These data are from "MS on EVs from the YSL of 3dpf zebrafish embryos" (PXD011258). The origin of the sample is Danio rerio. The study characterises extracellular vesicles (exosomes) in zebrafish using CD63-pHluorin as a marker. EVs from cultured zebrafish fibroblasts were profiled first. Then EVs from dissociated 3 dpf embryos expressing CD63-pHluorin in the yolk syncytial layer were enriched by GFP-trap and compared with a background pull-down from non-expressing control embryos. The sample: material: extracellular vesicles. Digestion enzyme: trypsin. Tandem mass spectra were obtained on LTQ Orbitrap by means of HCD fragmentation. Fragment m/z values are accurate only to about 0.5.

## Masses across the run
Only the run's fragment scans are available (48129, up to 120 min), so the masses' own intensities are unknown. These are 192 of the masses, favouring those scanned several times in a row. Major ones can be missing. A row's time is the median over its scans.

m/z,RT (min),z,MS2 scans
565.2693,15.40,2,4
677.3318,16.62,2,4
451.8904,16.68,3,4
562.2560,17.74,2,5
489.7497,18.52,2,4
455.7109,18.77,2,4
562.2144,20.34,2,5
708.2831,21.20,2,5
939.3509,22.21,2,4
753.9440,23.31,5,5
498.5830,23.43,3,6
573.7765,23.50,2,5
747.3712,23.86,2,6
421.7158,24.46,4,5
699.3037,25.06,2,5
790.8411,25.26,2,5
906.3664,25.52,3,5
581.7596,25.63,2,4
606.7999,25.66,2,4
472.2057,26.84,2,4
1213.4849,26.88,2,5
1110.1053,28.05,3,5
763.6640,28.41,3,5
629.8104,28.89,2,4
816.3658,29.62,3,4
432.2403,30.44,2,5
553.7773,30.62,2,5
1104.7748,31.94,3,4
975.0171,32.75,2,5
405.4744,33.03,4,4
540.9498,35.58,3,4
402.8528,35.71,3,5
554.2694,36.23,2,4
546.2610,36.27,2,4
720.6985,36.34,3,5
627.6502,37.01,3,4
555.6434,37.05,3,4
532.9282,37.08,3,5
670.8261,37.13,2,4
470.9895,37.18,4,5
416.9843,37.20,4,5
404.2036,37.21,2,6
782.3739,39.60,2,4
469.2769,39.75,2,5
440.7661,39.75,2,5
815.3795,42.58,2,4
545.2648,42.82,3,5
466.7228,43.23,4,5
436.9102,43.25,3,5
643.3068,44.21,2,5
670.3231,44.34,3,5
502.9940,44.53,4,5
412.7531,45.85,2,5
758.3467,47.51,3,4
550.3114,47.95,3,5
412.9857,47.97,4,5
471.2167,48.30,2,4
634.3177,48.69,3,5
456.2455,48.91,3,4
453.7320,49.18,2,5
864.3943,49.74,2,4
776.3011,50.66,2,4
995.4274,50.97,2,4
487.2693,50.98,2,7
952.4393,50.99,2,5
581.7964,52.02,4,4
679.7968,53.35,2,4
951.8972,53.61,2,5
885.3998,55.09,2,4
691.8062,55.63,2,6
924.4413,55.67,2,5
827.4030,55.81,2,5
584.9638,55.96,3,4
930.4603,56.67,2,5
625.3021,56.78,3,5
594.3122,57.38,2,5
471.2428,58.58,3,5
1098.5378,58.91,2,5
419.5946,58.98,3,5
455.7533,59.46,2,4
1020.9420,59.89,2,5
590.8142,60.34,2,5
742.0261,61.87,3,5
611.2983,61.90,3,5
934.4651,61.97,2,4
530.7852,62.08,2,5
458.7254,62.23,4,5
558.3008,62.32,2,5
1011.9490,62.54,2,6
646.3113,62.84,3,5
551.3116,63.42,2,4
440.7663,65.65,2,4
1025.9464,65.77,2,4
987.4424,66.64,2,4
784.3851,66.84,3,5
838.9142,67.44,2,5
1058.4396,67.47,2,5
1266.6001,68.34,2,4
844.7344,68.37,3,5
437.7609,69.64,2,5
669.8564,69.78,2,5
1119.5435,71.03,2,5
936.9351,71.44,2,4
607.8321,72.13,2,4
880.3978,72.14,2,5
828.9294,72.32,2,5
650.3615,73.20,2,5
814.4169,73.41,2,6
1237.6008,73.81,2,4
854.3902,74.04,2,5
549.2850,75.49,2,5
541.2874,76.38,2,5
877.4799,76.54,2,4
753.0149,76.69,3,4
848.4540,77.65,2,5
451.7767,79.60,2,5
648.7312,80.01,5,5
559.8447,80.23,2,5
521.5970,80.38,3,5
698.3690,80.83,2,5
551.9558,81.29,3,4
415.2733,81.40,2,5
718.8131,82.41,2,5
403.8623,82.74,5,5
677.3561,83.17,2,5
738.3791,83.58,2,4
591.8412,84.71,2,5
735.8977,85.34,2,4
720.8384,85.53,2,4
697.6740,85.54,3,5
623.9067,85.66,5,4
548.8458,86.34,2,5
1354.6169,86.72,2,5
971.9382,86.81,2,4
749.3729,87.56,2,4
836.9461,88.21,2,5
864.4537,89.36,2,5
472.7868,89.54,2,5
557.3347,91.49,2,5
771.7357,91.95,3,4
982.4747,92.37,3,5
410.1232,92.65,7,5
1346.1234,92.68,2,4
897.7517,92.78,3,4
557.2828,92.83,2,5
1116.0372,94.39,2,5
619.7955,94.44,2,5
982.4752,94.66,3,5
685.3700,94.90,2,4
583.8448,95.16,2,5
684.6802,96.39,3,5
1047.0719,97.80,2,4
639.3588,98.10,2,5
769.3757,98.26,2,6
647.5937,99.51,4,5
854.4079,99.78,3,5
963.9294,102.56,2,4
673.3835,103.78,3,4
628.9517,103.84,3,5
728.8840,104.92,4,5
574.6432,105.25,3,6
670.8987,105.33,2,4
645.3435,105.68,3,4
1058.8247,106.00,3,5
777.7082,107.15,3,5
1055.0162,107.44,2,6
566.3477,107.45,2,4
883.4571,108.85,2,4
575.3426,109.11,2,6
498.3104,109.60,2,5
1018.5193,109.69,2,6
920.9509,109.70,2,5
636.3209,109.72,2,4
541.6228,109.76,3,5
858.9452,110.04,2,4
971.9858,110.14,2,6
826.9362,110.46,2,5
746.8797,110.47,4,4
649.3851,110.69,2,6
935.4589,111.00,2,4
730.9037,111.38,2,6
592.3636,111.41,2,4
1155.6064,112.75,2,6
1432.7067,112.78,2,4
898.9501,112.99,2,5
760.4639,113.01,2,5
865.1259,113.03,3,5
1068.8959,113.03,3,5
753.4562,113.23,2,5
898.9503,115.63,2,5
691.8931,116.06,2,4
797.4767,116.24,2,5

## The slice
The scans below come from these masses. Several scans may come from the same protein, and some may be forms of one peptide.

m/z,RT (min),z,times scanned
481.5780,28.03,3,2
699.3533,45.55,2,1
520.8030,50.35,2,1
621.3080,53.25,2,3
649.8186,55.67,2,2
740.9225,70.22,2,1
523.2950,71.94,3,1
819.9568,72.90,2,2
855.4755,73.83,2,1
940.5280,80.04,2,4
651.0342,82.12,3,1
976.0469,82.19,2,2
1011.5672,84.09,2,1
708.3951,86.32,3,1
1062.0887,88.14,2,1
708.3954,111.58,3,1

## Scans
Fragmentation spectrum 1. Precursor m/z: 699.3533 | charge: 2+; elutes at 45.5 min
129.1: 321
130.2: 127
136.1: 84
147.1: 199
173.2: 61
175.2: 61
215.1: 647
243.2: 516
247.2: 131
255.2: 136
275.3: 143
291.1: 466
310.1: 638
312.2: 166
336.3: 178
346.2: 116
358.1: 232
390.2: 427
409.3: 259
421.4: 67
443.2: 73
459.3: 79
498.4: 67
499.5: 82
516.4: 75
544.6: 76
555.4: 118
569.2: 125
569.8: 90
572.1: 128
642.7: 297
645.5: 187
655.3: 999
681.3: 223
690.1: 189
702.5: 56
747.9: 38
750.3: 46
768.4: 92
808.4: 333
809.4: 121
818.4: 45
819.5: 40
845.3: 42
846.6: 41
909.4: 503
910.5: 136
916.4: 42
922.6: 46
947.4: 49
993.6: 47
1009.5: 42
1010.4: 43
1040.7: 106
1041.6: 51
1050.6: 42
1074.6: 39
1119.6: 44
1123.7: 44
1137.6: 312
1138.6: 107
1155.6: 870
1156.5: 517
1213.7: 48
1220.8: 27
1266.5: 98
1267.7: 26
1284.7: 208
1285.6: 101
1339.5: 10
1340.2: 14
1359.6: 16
What each peak is:
129.1,y1-H2O
136.1,Y immonium
147.1,y1
215.1,a2
243.2,b2
275.3,y2
358.1,b3
498.4,y4-H2O
499.5,y4-NH3
516.4,y4
572.1,b5-H2O
642.7,y10(2+)
645.5,y5
690.1,precursor-H2O(2+)
808.4,y6
809.4,y6+i
909.4,y7
910.5,y7+i
993.6,b8-NH3
1010.4,b8
1040.7,y8
1041.6,y8+i
1123.7,b9
1155.6,y9
1156.5,y9+i
1266.5,y10-H2O
1284.7,y10
1285.6,y10+i
Possible peptides:
1. LES[+27.9949]MTYEQLKK [fairly confident]
Protein: Vitellogenin 1 (vtg1, Q1LWN2)

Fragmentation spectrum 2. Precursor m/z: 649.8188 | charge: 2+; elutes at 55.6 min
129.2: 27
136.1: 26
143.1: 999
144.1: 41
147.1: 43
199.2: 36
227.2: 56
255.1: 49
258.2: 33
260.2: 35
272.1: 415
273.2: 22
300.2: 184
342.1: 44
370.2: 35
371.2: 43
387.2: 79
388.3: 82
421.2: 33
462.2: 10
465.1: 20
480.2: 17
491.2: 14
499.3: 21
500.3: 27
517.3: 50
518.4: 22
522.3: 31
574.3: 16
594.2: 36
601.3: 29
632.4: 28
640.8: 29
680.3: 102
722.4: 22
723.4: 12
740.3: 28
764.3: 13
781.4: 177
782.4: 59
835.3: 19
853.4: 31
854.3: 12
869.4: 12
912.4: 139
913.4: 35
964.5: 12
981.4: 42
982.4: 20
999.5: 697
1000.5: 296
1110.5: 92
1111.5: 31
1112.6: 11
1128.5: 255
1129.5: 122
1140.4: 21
What each peak is:
136.1,Y immonium
143.1,a1
147.1,y1
260.2,y2
272.1,a2
300.2,b2
371.2,y3-NH3
387.2,b3
388.3,y3
499.3,y4-H2O
517.3,y4
518.4,y4+i
601.3,b5-H2O
640.8,precursor-H2O(2+)
680.3,y5
781.4,y6
912.4,y7
913.4,y7+i
981.4,y8-H2O
999.5,y8
1000.5,y8+i
1110.5,y9-H2O
1128.5,y9
1129.5,y9+i
Possible peptides:
1. [+57.0215]-LESMTYEQLK [leaning]
Protein: Vitellogenin 1 (vtg1, Q1LWN2), if the peptide is right

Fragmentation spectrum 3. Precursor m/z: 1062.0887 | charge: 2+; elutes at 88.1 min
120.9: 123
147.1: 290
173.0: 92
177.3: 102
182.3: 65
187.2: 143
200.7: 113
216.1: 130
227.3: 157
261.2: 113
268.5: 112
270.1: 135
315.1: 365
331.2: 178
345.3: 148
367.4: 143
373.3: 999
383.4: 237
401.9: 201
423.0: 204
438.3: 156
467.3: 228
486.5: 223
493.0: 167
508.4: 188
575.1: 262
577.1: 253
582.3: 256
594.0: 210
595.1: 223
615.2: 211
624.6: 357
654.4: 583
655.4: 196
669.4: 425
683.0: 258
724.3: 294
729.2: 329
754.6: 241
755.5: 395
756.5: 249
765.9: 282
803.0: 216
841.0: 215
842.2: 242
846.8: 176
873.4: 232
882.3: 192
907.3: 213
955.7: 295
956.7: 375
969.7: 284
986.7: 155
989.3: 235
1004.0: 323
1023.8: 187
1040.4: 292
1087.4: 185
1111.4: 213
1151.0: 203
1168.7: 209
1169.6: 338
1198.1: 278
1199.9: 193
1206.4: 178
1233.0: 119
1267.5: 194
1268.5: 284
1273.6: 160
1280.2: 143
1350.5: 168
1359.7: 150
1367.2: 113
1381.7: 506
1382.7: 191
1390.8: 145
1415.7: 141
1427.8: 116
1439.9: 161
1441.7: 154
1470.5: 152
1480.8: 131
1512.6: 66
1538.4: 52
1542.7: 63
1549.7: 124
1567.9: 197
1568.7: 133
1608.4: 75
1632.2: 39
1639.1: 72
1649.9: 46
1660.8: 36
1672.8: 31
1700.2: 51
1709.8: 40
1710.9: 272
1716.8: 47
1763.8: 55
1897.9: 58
What each peak is:
147.1,y1
173.0,b2
216.1,a3
373.3,y3
467.3,b6-H2O
486.5,y4
654.4,y6
655.4,y6+i
724.3,b9-H2O
755.5,y7
756.5,y7+i
955.7,b11
969.7,y9
1168.7,y11
1381.7,y13
1382.7,y13+i
1480.8,y14
1549.7,b17-NH3 or y15-H2O
1567.9,y15
1568.7,y15+i
1639.1,y16
1709.8,y17
1763.8,y18-NH3
Possible peptides:
1. TAAVAAASVNVQATITPALPEK [confident]
Protein: Vitellogenin 1 (vtg1, Q1LWN2)

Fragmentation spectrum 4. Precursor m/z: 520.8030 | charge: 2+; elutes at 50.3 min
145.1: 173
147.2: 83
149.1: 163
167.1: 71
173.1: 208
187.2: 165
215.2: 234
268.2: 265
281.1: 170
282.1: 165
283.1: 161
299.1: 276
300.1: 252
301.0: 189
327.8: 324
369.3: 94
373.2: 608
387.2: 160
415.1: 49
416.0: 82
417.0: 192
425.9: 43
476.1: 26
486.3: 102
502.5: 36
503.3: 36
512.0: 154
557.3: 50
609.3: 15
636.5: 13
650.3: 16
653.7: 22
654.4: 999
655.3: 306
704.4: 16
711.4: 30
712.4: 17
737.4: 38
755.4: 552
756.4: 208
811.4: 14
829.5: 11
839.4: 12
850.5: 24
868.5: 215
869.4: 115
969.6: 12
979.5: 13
Compared with scan 3, this peptide measures about 1082.57 Da lighter. Shared peaks include that scan's y1, y3, y4, y6 and y7.
What each peak is:
145.1,a2
147.2,y1
173.1,b2
268.2,b3-H2O
327.8,y6(2+)
369.3,b4-H2O or y7-H2O(2+)
373.2,y3
387.2,b4
425.9,y8-H2O(2+)
486.3,y4
512.0,precursor-H2O(2+)
557.3,y5
654.4,y6
655.3,y6+i
737.4,y7-H2O
755.4,y7
756.4,y7+i
850.5,y8-H2O
868.5,y8
869.4,y8+i
Possible peptides:
1. ATITPALPEK [confident]
Protein: Vitellogenin 1 (vtg1, Q1LWN2)

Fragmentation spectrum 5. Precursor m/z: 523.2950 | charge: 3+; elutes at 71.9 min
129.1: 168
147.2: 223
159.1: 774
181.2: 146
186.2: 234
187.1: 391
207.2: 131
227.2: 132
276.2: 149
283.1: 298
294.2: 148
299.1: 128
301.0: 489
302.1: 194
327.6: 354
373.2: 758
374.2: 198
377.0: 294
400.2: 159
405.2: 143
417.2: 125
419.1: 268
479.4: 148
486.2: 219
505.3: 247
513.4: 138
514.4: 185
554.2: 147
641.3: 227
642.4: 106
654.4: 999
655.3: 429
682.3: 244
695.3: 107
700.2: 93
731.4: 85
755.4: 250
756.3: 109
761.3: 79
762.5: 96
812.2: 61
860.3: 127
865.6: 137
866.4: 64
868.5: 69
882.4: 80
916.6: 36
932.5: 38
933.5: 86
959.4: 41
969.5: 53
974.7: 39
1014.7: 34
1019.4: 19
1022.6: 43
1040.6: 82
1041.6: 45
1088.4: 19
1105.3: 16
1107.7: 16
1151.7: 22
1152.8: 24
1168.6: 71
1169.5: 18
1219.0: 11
Relative to scan 4, this peptide measures about 527.27 Da heavier. Shared peaks include that scan's y1, y3, y4, y6, y6(2+), y7 and y8. Moved by the same mass: scan 4's b2 to 700.2 (b7 here).
What each peak is:
129.1,y1-H2O
147.2,y1
159.1,a2
187.1,b2
276.2,y2
283.1,b3-H2O
301.0,b3
327.6,y6(2+)
373.2,y3
374.2,y3+i
400.2,b4
486.2,y4
654.4,y6
655.3,y6+i
682.3,b7-H2O or y13-H2O(2+)
700.2,b7
755.4,y7
756.3,y7+i
868.5,y8
969.5,y9
1022.6,y10-H2O
1040.6,y10
1041.6,y10+i
1168.6,y11
1169.5,y11+i
Possible peptides:
1. SVNVQATITPALPEK [confident]
Protein: Vitellogenin 1 (vtg1, Q1LWN2)

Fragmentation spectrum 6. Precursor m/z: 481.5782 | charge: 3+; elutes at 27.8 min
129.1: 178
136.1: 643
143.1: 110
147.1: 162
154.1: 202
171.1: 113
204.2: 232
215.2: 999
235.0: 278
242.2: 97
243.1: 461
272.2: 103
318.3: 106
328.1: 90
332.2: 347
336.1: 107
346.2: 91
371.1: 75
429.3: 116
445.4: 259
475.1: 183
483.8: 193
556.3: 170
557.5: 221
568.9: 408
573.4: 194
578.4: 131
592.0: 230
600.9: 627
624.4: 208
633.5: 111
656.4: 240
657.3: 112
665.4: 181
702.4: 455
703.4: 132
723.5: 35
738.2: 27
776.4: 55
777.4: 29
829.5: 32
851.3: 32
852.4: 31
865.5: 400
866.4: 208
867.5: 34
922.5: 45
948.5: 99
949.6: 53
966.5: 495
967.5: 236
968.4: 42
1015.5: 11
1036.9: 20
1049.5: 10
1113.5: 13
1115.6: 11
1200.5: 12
Compared with scan 1, this peptide measures about 45.02 Da heavier. The peaks in common include scan 1's b2 and y1. Shifted by that mass, divided by the ion's charge: that scan's y9 to 1200.5, y10(2+) to 665.4.
What each peak is:
129.1,y1-H2O
136.1,Y immonium
147.1,y1
215.2,a2
235.0,y5(3+)
243.1,b2
332.2,y2
371.1,b6(2+)
445.4,y3
483.8,y7(2+)
556.3,b9(2+) or y4-NH3
557.5,y8(2+)
573.4,y4
578.4,b5
592.0,y9-H2O(2+)
600.9,y9(2+)
656.4,y10-H2O(2+)
665.4,y10(2+)
702.4,y5
703.4,y5+i
865.5,y6
866.4,y6+i
948.5,y7-H2O
949.6,y7-H2O+i
966.5,y7
967.5,y7+i
1113.5,y8
1200.5,y9
Possible peptides:
1. LESM[+15.9949]TYEQLK[+57.0215]K [leaning]
Protein: Vitellogenin 1 (vtg1, Q1LWN2), if the peptide is right

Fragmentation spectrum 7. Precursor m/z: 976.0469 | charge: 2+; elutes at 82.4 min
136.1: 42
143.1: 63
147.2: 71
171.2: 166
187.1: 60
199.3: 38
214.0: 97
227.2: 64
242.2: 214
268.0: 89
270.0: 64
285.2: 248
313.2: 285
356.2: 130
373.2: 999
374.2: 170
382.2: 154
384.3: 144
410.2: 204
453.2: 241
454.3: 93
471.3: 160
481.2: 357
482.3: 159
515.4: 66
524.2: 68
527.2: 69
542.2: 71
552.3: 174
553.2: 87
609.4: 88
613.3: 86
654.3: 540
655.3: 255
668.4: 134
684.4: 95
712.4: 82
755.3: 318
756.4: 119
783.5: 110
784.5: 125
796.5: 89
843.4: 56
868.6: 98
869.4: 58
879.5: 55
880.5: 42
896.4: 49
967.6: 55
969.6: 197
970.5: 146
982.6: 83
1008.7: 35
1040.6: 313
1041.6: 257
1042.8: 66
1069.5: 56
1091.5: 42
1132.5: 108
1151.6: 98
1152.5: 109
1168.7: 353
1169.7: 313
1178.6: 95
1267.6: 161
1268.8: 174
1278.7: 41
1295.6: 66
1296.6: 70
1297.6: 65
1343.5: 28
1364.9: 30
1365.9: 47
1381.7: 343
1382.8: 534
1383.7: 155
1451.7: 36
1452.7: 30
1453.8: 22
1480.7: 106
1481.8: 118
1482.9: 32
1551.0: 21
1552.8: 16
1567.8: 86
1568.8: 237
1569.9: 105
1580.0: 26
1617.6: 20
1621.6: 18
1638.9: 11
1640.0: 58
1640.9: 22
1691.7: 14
Relative to scan 3, the neutral mass is about 172.08 Da lighter. The peaks in common include that scan's y6, y7, y9, y11, y13, y14, y15 and y16. Moved by the same mass: scan 3's b11 to 783.5 (b9 here).
What each peak is:
143.1,a2
147.2,y1
171.2,b2
214.0,a3
242.2,b3
285.2,a4
313.2,b4
356.2,a5 or y3-NH3
373.2,y3
374.2,y3+i
384.3,b5
453.2,b6-H2O
454.3,b6-H2O+i
471.3,b6
542.2,a7
552.3,b7-H2O
654.3,y6
655.3,y6+i
684.4,b8
755.3,y7
756.4,y7+i
783.5,b9
784.5,y15(2+)
868.6,y8
869.4,y8+i
969.6,y9
970.5,y9+i
982.6,b11
1040.6,y10
1041.6,y10+i
1151.6,y11-NH3
1168.7,y11
1169.7,y11+i
1178.6,b13-H2O
1267.6,y12
1364.9,y13-NH3
1381.7,y13
1480.7,y14
1481.8,y14+i
1567.8,y15
1638.9,y16
Possible peptides:
1. AVAAASVNVQATITPALPEK [confident]
Protein: Vitellogenin 1 (vtg1, Q1LWN2)

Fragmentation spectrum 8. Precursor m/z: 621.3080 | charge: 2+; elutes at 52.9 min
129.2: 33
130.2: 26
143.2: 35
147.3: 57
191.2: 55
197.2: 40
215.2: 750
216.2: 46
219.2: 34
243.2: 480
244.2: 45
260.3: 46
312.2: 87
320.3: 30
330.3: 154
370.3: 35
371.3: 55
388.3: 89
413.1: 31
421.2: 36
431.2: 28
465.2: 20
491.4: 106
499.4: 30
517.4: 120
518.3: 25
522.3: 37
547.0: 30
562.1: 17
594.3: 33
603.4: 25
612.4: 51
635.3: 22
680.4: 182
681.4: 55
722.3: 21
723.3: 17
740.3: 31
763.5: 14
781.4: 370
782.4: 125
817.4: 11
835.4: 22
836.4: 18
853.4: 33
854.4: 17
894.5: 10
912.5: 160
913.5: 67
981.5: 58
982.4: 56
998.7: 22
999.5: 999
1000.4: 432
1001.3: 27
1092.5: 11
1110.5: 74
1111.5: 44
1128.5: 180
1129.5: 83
Against scan 1, the neutral mass is about 156.09 Da lighter. Recurring here: scan 1's b2 and y1. Moved by the same mass: that scan's b8 to 854.4 (b7 here), y9 to 999.5 (y8 here), y10 to 1128.5 (y9 here).
What each peak is:
129.2,y1-H2O
147.3,y1
215.2,a2
243.2,b2
260.3,y2
312.2,b3-H2O
330.3,b3
370.3,y3-H2O
371.3,y3-NH3
388.3,y3
491.4,y8-H2O(2+)
499.4,y4-H2O
517.4,y4
518.3,y4+i
612.4,precursor-H2O(2+)
680.4,y5
681.4,y5+i
763.5,y6-H2O
781.4,y6
782.4,y6+i
854.4,b7
894.5,y7-H2O
912.5,y7
913.5,y7+i
981.5,y8-H2O
999.5,y8
1000.4,y8+i
1110.5,y9-H2O
1128.5,y9
1129.5,y9+i
Possible peptides:
1. LESMTYEQLK [confident]
Protein: Vitellogenin 1 (vtg1, Q1LWN2)

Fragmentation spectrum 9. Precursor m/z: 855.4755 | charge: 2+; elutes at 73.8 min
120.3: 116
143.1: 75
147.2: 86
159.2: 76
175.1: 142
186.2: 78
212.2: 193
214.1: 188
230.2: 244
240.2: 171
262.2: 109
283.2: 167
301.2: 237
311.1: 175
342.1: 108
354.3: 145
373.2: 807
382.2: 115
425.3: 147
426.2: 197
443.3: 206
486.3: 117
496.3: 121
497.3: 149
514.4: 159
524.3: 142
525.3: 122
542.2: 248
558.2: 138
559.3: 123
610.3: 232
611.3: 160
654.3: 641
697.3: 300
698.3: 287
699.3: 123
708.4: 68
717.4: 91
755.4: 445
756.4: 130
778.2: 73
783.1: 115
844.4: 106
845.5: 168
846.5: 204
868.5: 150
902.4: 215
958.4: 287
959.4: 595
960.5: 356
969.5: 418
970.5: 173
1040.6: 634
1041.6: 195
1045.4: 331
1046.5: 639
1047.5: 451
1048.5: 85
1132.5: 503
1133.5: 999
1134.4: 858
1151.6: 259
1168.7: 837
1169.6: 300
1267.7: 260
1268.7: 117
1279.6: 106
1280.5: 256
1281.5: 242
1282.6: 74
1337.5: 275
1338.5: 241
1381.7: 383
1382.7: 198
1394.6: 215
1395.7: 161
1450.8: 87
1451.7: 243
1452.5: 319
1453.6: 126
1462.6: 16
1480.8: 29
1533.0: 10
Relative to scan 5, the neutral mass is about 142.07 Da heavier. The peaks in common include that scan's y3, y4, y6, y7, y8, y9, y10 and y11. Moved by the same mass: scan 5's b3 to 443.3 (b5 here), b4 to 542.2 (b6 here).
What each peak is:
143.1,b2
147.2,y1
230.2,b3
311.1,b4-H2O
373.2,y3
426.2,b5-NH3
443.3,b5
486.3,y4
524.3,b6-H2O
542.2,b6
654.3,y6
755.4,y7
756.4,y7+i
846.5,precursor-H2O(2+)
868.5,y8
969.5,y9
970.5,y9+i
1040.6,y10
1041.6,y10+i
1151.6,y11-NH3
1168.7,y11
1169.6,y11+i
1267.7,y12
1268.7,y12+i
1381.7,y13
1382.7,y13+i
1480.8,y14
Possible peptides:
1. AASVNVQATITPALPEK [confident]
Protein: Vitellogenin 1 (vtg1, Q1LWN2)

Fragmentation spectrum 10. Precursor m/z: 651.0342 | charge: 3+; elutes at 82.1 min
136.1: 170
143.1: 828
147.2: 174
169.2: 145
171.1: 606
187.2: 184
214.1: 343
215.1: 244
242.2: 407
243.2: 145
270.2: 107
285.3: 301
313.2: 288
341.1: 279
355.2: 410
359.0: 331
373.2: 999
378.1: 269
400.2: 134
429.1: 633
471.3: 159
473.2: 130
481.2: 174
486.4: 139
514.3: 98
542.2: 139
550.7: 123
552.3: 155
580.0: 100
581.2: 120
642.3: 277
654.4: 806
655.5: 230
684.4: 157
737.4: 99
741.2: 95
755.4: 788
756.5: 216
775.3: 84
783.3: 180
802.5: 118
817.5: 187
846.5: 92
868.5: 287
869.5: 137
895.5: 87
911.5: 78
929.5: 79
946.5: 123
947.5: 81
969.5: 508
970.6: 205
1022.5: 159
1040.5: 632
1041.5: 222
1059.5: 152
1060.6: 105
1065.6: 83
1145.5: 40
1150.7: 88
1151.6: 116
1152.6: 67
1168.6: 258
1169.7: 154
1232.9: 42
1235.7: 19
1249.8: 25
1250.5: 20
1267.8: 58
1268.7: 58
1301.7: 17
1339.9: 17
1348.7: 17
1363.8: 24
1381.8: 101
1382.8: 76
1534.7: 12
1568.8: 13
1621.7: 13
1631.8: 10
The same neutral mass as scan 7, in a different charge state and at about the same time. Recurring here: that scan's y6, y7, y8, y9, y10, y11, y12 and y13.
What each peak is:
143.1,a2
147.2,y1
171.1,b2
187.2,y3(2+)
214.1,a3
242.2,b3
313.2,b4
355.2,y3-H2O
373.2,y3
471.3,b6
486.4,y4
542.2,b12(2+)
552.3,b7-H2O
654.4,y6
655.5,y6+i
684.4,b8
737.4,y7-H2O
741.2,y14(2+)
755.4,y7
756.5,y7+i
783.3,b9
846.5,y17-H2O(2+)
868.5,y8
869.5,y8+i
911.5,b10
969.5,y9
970.6,y9+i
1040.5,y10
1041.5,y10+i
1065.6,b12-H2O
1151.6,y11-NH3
1152.6,y11-NH3+i
1168.6,y11
1169.7,y11+i
1249.8,y12-H2O
1267.8,y12
1268.7,y12+i
1363.8,y13-H2O
1381.8,y13
1382.8,y13+i
Possible peptides:
1. AVAAASVNVQATITPALPEK [confident]
Protein: Vitellogenin 1 (vtg1, Q1LWN2)

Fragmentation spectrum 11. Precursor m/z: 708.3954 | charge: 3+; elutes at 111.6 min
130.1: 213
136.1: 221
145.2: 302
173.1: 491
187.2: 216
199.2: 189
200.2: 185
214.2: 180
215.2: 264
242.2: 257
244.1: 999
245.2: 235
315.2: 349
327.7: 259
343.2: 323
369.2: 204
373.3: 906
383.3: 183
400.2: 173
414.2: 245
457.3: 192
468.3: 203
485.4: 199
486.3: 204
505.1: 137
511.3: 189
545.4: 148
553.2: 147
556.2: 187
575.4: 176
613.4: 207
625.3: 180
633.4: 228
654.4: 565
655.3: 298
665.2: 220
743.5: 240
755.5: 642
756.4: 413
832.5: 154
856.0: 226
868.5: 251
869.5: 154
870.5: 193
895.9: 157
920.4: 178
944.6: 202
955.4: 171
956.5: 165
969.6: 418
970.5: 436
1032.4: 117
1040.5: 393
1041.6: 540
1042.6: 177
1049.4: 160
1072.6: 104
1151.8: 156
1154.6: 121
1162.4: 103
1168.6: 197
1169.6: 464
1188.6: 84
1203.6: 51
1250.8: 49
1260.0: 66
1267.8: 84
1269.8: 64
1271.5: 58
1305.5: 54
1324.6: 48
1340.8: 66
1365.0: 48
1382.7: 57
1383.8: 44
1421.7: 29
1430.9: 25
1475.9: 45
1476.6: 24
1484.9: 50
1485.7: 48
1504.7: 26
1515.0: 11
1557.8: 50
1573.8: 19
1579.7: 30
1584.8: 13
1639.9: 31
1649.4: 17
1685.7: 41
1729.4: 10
Same neutral mass as scan 3, at another charge, but 23 min later. The peaks in common include scan 3's b2, b11, y3, y4, y6, y7, y9 and y11.
What each peak is:
130.1,y1-NH3
145.2,a2
173.1,b2
187.2,y3(2+)
244.1,b3
315.2,a4
327.7,y6(2+)
343.2,b4
373.3,y3
414.2,b5
457.3,a6
485.4,b6 or y9(2+)
486.3,y4
556.2,b7
625.3,b8-H2O
654.4,y6
655.3,y6+i
755.5,y7
868.5,y8
869.5,y8+i
955.4,b11
969.6,y9
1040.5,y10
1154.6,b13
1168.6,y11
1267.8,y12
1340.8,a15
Possible peptides:
1. TAAVAAASVNVQATITPALPEK [confident]
Protein: Vitellogenin 1 (vtg1, Q1LWN2)

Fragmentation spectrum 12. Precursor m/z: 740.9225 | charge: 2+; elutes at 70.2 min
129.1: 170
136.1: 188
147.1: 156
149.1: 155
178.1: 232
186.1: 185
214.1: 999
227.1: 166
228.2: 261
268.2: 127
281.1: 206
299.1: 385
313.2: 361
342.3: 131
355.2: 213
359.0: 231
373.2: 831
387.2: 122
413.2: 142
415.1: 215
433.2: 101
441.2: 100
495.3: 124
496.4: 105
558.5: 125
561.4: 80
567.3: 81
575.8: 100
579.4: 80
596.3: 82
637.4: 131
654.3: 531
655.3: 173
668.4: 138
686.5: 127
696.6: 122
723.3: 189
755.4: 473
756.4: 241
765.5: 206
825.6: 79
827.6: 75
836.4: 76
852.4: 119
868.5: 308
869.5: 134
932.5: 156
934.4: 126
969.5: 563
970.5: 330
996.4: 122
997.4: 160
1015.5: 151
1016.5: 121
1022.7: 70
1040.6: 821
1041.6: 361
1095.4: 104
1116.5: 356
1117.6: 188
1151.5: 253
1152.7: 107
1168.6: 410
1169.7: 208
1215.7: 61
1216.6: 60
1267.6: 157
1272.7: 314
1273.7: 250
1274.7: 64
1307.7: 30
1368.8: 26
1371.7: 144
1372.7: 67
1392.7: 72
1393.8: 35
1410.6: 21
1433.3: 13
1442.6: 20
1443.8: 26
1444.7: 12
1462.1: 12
Relative to scan 5, this peptide measures about 87.03 Da lighter. Recurring here: scan 5's y1, y3, y6, y7, y8, y9, y10 and y11. Shifted by that mass: scan 5's b3 to 214.1 (b2 here), b4 to 313.2 (b3 here).
What each peak is:
129.1,y1-H2O
147.1,y1
186.1,a2
214.1,b2
313.2,b3
355.2,y3-H2O
373.2,y3
413.2,a4
441.2,b4
495.3,b5-NH3
596.3,b6-NH3
637.4,y6-NH3
654.3,y6
655.3,y6+i
755.4,y7
756.4,y7+i
827.6,b8
868.5,y8
869.5,y8+i
969.5,y9
970.5,y9+i
1022.7,y10-H2O
1040.6,y10
1041.6,y10+i
1168.6,y11
1169.7,y11+i
1267.6,y12
Possible peptides:
1. VNVQATITPALPEK [confident]
Protein: Vitellogenin 1 (vtg1, Q1LWN2)

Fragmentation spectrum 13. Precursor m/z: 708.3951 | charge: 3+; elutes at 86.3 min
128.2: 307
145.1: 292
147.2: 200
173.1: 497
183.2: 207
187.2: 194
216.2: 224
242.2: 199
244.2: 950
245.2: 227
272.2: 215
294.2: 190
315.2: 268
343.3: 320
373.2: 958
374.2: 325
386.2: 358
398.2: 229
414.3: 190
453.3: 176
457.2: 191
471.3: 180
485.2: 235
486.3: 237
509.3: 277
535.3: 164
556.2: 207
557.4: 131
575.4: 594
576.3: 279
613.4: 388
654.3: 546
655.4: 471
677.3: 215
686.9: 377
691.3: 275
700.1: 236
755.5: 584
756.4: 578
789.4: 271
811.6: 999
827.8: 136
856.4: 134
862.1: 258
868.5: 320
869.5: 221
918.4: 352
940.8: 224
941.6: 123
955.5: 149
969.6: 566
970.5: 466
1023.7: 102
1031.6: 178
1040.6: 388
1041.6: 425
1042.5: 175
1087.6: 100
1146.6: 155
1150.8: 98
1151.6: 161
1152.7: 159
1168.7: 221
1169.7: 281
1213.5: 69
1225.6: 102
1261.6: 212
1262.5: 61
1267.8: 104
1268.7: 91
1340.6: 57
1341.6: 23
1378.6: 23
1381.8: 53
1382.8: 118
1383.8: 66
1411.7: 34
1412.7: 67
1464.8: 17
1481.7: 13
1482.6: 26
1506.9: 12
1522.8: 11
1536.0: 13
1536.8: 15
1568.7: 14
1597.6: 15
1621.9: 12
Same neutral mass as scan 3, at another charge, but 2 min earlier. Recurring here: that scan's y1, y3, y4, y6, y7, y9, y11 and y13.
What each peak is:
145.1,a2
147.2,y1
173.1,b2
187.2,y3(2+)
216.2,a3
244.2,b3
315.2,a4
343.3,b4
373.2,y3
374.2,y3+i
386.2,a5
414.3,b5
485.2,b6
486.3,y4
556.2,b7
557.4,y5
654.3,y6
691.3,y13(2+)
755.5,y7
856.4,b10
868.5,y8
869.5,y8+i
940.8,y19(2+)
955.5,b11
969.6,y9
1040.6,y10
1151.6,y11-NH3
1168.7,y11
1267.8,y12
1268.7,y12+i
1381.8,y13
Possible peptides:
1. TAAVAAASVNVQATITPALPEK [confident]
Protein: Vitellogenin 1 (vtg1, Q1LWN2)

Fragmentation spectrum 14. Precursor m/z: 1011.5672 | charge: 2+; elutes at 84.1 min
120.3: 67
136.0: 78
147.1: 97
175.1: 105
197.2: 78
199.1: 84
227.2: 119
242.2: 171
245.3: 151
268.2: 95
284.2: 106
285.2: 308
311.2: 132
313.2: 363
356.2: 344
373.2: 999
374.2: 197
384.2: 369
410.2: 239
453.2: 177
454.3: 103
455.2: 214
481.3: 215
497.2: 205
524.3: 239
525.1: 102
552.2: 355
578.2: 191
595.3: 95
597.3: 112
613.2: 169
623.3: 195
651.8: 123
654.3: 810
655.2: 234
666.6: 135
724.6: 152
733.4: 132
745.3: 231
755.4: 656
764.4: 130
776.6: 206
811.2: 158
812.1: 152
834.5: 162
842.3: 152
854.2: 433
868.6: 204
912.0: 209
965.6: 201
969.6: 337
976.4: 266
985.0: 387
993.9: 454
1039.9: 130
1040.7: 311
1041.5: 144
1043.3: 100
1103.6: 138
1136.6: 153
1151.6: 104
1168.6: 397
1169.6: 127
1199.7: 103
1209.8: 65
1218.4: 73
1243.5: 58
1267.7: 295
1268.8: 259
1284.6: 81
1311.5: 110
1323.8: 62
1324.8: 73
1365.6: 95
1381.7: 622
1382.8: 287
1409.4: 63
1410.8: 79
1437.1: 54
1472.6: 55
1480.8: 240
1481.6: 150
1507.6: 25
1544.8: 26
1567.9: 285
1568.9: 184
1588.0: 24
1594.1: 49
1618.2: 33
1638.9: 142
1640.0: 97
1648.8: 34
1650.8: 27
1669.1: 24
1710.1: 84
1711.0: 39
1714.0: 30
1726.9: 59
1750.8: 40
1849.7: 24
Relative to scan 10, this peptide measures about 71.04 Da heavier. Recurring here: scan 10's y1, y3, y6, y8, y9, y10, y11 and y13. Moved by the same mass: scan 10's b2 to 242.2 (b3 here), b3 to 313.2 (b4 here), b4 to 384.2 (b5 here).
What each peak is:
147.1,y1
242.2,b3
285.2,a4
313.2,b4
356.2,a5
373.2,y3
374.2,y3+i
384.2,b5
455.2,b6
524.3,b7-H2O
525.1,b7-H2O+i
623.3,b8-H2O
654.3,y6
655.2,y6+i
755.4,y7 or b9
868.6,y8
969.6,y9
1040.7,y10
1041.5,y10+i
1136.6,b13-H2O
1151.6,y11-NH3
1168.6,y11
1169.6,y11+i
1267.7,y12 or b14
1381.7,y13
1382.8,y13+i
1480.8,y14
1567.9,y15
1568.9,y15+i
1638.9,y16
1640.0,y16+i
1710.1,y17
1711.0,y17+i
Possible peptides:
1. AAVAAASVNVQATITPALPEK [confident]
Protein: Vitellogenin 1 (vtg1, Q1LWN2)

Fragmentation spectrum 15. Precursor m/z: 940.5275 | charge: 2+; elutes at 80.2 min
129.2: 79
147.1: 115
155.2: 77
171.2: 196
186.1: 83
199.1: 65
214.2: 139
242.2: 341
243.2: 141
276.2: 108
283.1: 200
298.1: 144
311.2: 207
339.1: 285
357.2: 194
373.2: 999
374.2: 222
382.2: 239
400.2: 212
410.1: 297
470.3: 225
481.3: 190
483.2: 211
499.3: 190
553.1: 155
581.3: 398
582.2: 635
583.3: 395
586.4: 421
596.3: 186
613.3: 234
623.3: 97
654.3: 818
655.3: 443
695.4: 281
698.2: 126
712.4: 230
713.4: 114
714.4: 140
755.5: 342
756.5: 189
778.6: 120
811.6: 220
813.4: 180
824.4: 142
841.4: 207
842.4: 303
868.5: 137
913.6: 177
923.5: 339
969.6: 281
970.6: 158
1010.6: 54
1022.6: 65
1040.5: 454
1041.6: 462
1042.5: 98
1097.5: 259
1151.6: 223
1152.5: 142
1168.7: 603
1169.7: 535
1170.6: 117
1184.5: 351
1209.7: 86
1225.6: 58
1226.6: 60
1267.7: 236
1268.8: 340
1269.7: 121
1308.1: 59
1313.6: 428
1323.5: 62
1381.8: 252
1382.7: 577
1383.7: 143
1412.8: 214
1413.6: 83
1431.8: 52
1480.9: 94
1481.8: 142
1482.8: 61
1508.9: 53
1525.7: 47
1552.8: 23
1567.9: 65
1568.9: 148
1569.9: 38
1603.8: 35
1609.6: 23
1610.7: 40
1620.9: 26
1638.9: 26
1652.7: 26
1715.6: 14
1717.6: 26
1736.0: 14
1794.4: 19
Against scan 7, the neutral mass is about 71.04 Da lighter. Shared peaks include scan 7's y9, y10, y11, y12, y13, y14, y15 and y16. Shifted by that mass: scan 7's b3 to 171.2 (b2 here), b4 to 242.2 (b3 here), b6 to 400.2 (b5 here), b8 to 613.3 (b7 here), b9 to 712.4 (b8 here).
What each peak is:
129.2,y1-H2O
147.1,y1
171.2,b2
214.2,a3
242.2,b3
276.2,y2
373.2,y3
374.2,y3+i
382.2,b5-H2O
400.2,b5
481.3,b6-H2O
499.3,b6
596.3,b7-NH3
613.3,b7
654.3,y6
655.3,y6+i
695.4,b8-NH3
712.4,b8
713.4,b8+i
755.5,y7
756.5,y7+i
868.5,y8
969.6,y9
970.6,y9+i
1022.6,y10-H2O
1040.5,y10
1151.6,y11-NH3
1152.5,y11-NH3+i
1168.7,y11
1169.7,y11+i
1209.7,b13-NH3
1226.6,b13
1267.7,y12
1381.8,y13
1480.9,y14
1567.9,y15
1620.9,y16-H2O
1638.9,y16
Possible peptides:
1. VAAASVNVQATITPALPEK [confident]
Protein: Vitellogenin 1 (vtg1, Q1LWN2)

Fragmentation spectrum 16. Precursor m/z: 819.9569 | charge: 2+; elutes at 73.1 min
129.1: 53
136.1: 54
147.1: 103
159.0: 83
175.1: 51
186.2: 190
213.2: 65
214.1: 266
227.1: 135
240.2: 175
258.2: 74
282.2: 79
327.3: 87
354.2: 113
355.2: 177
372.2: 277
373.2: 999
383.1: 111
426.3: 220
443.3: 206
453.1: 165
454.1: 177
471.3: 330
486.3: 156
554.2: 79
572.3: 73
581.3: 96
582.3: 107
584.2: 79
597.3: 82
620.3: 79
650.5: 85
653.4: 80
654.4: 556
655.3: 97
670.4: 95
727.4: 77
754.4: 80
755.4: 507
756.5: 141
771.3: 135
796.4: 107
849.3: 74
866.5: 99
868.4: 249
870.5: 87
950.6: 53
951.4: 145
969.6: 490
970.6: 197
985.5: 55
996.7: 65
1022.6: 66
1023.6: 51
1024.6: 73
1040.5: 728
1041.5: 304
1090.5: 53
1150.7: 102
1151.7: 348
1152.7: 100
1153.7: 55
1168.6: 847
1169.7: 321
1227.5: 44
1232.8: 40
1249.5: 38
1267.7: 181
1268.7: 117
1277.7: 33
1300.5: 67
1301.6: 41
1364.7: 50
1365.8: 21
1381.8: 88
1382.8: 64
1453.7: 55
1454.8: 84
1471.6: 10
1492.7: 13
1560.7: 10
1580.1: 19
Compared with scan 5, this peptide measures about 71.04 Da heavier. Recurring here: scan 5's y3, y4, y6, y7, y8, y9, y10 and y11. Shifted by that mass: scan 5's b3 to 372.2 (b4 here), b4 to 471.3 (b5 here), b7 to 771.3 (b8 here).
What each peak is:
129.1,y1-H2O
147.1,y1
159.0,b2
240.2,b3-H2O
354.2,b4-H2O
355.2,b4-NH3 or y3-H2O
372.2,b4
373.2,y3
443.3,a5
453.1,b5-H2O
454.1,b5-NH3
471.3,b5
486.3,y4
581.3,b6-H2O
582.3,b6-NH3
653.4,b7-NH3
654.4,y6
655.3,y6+i
670.4,b7
754.4,b8-NH3
755.4,y7
756.5,y7+i
771.3,b8
866.5,b9-H2O
868.4,y8
969.6,y9
970.6,y9+i
985.5,b10
1022.6,y10-H2O
1040.5,y10
1041.5,y10+i
1150.7,y11-H2O
1168.6,y11
1169.7,y11+i
1267.7,y12
1268.7,y12+i
1364.7,y13-NH3
1365.8,y13-NH3+i
1381.8,y13
1382.8,y13+i
1492.7,b15
Possible peptides:
1. ASVNVQATITPALPEK [confident]
Protein: Vitellogenin 1 (vtg1, Q1LWN2)

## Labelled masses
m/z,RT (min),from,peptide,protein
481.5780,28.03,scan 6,LESM[+15.9949]TYEQLK[+57.0215]K (uncertain),"vtg1, if the peptide is right"
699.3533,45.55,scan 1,LES[+27.9949]MTYEQLKK,vtg1
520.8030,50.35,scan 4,ATITPALPEK,vtg1
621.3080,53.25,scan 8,LESMTYEQLK,vtg1
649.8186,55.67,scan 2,[+57.0215]-LESMTYEQLK (uncertain),"vtg1, if the peptide is right"
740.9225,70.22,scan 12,VNVQATITPALPEK,vtg1
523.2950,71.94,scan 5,SVNVQATITPALPEK,vtg1
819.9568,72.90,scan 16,ASVNVQATITPALPEK,vtg1
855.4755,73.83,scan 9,AASVNVQATITPALPEK,vtg1
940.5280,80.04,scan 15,VAAASVNVQATITPALPEK,vtg1
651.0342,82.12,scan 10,AVAAASVNVQATITPALPEK,vtg1
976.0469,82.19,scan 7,AVAAASVNVQATITPALPEK,vtg1
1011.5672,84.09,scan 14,AAVAAASVNVQATITPALPEK,vtg1
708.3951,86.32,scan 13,TAAVAAASVNVQATITPALPEK,vtg1
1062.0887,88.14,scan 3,TAAVAAASVNVQATITPALPEK,vtg1
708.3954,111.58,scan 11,TAAVAAASVNVQATITPALPEK,vtg1

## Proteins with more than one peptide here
- Scans 1, 3, 4, 5, 7, 8, 9, 10, 11, 12, 13, 14, 15 and 16: 11 peptides of Vitellogenin 1 (vtg1, Q1LWN2). These scans cover residues 806-838 of its 1362 residues. Scans 2 and 6 may belong here too.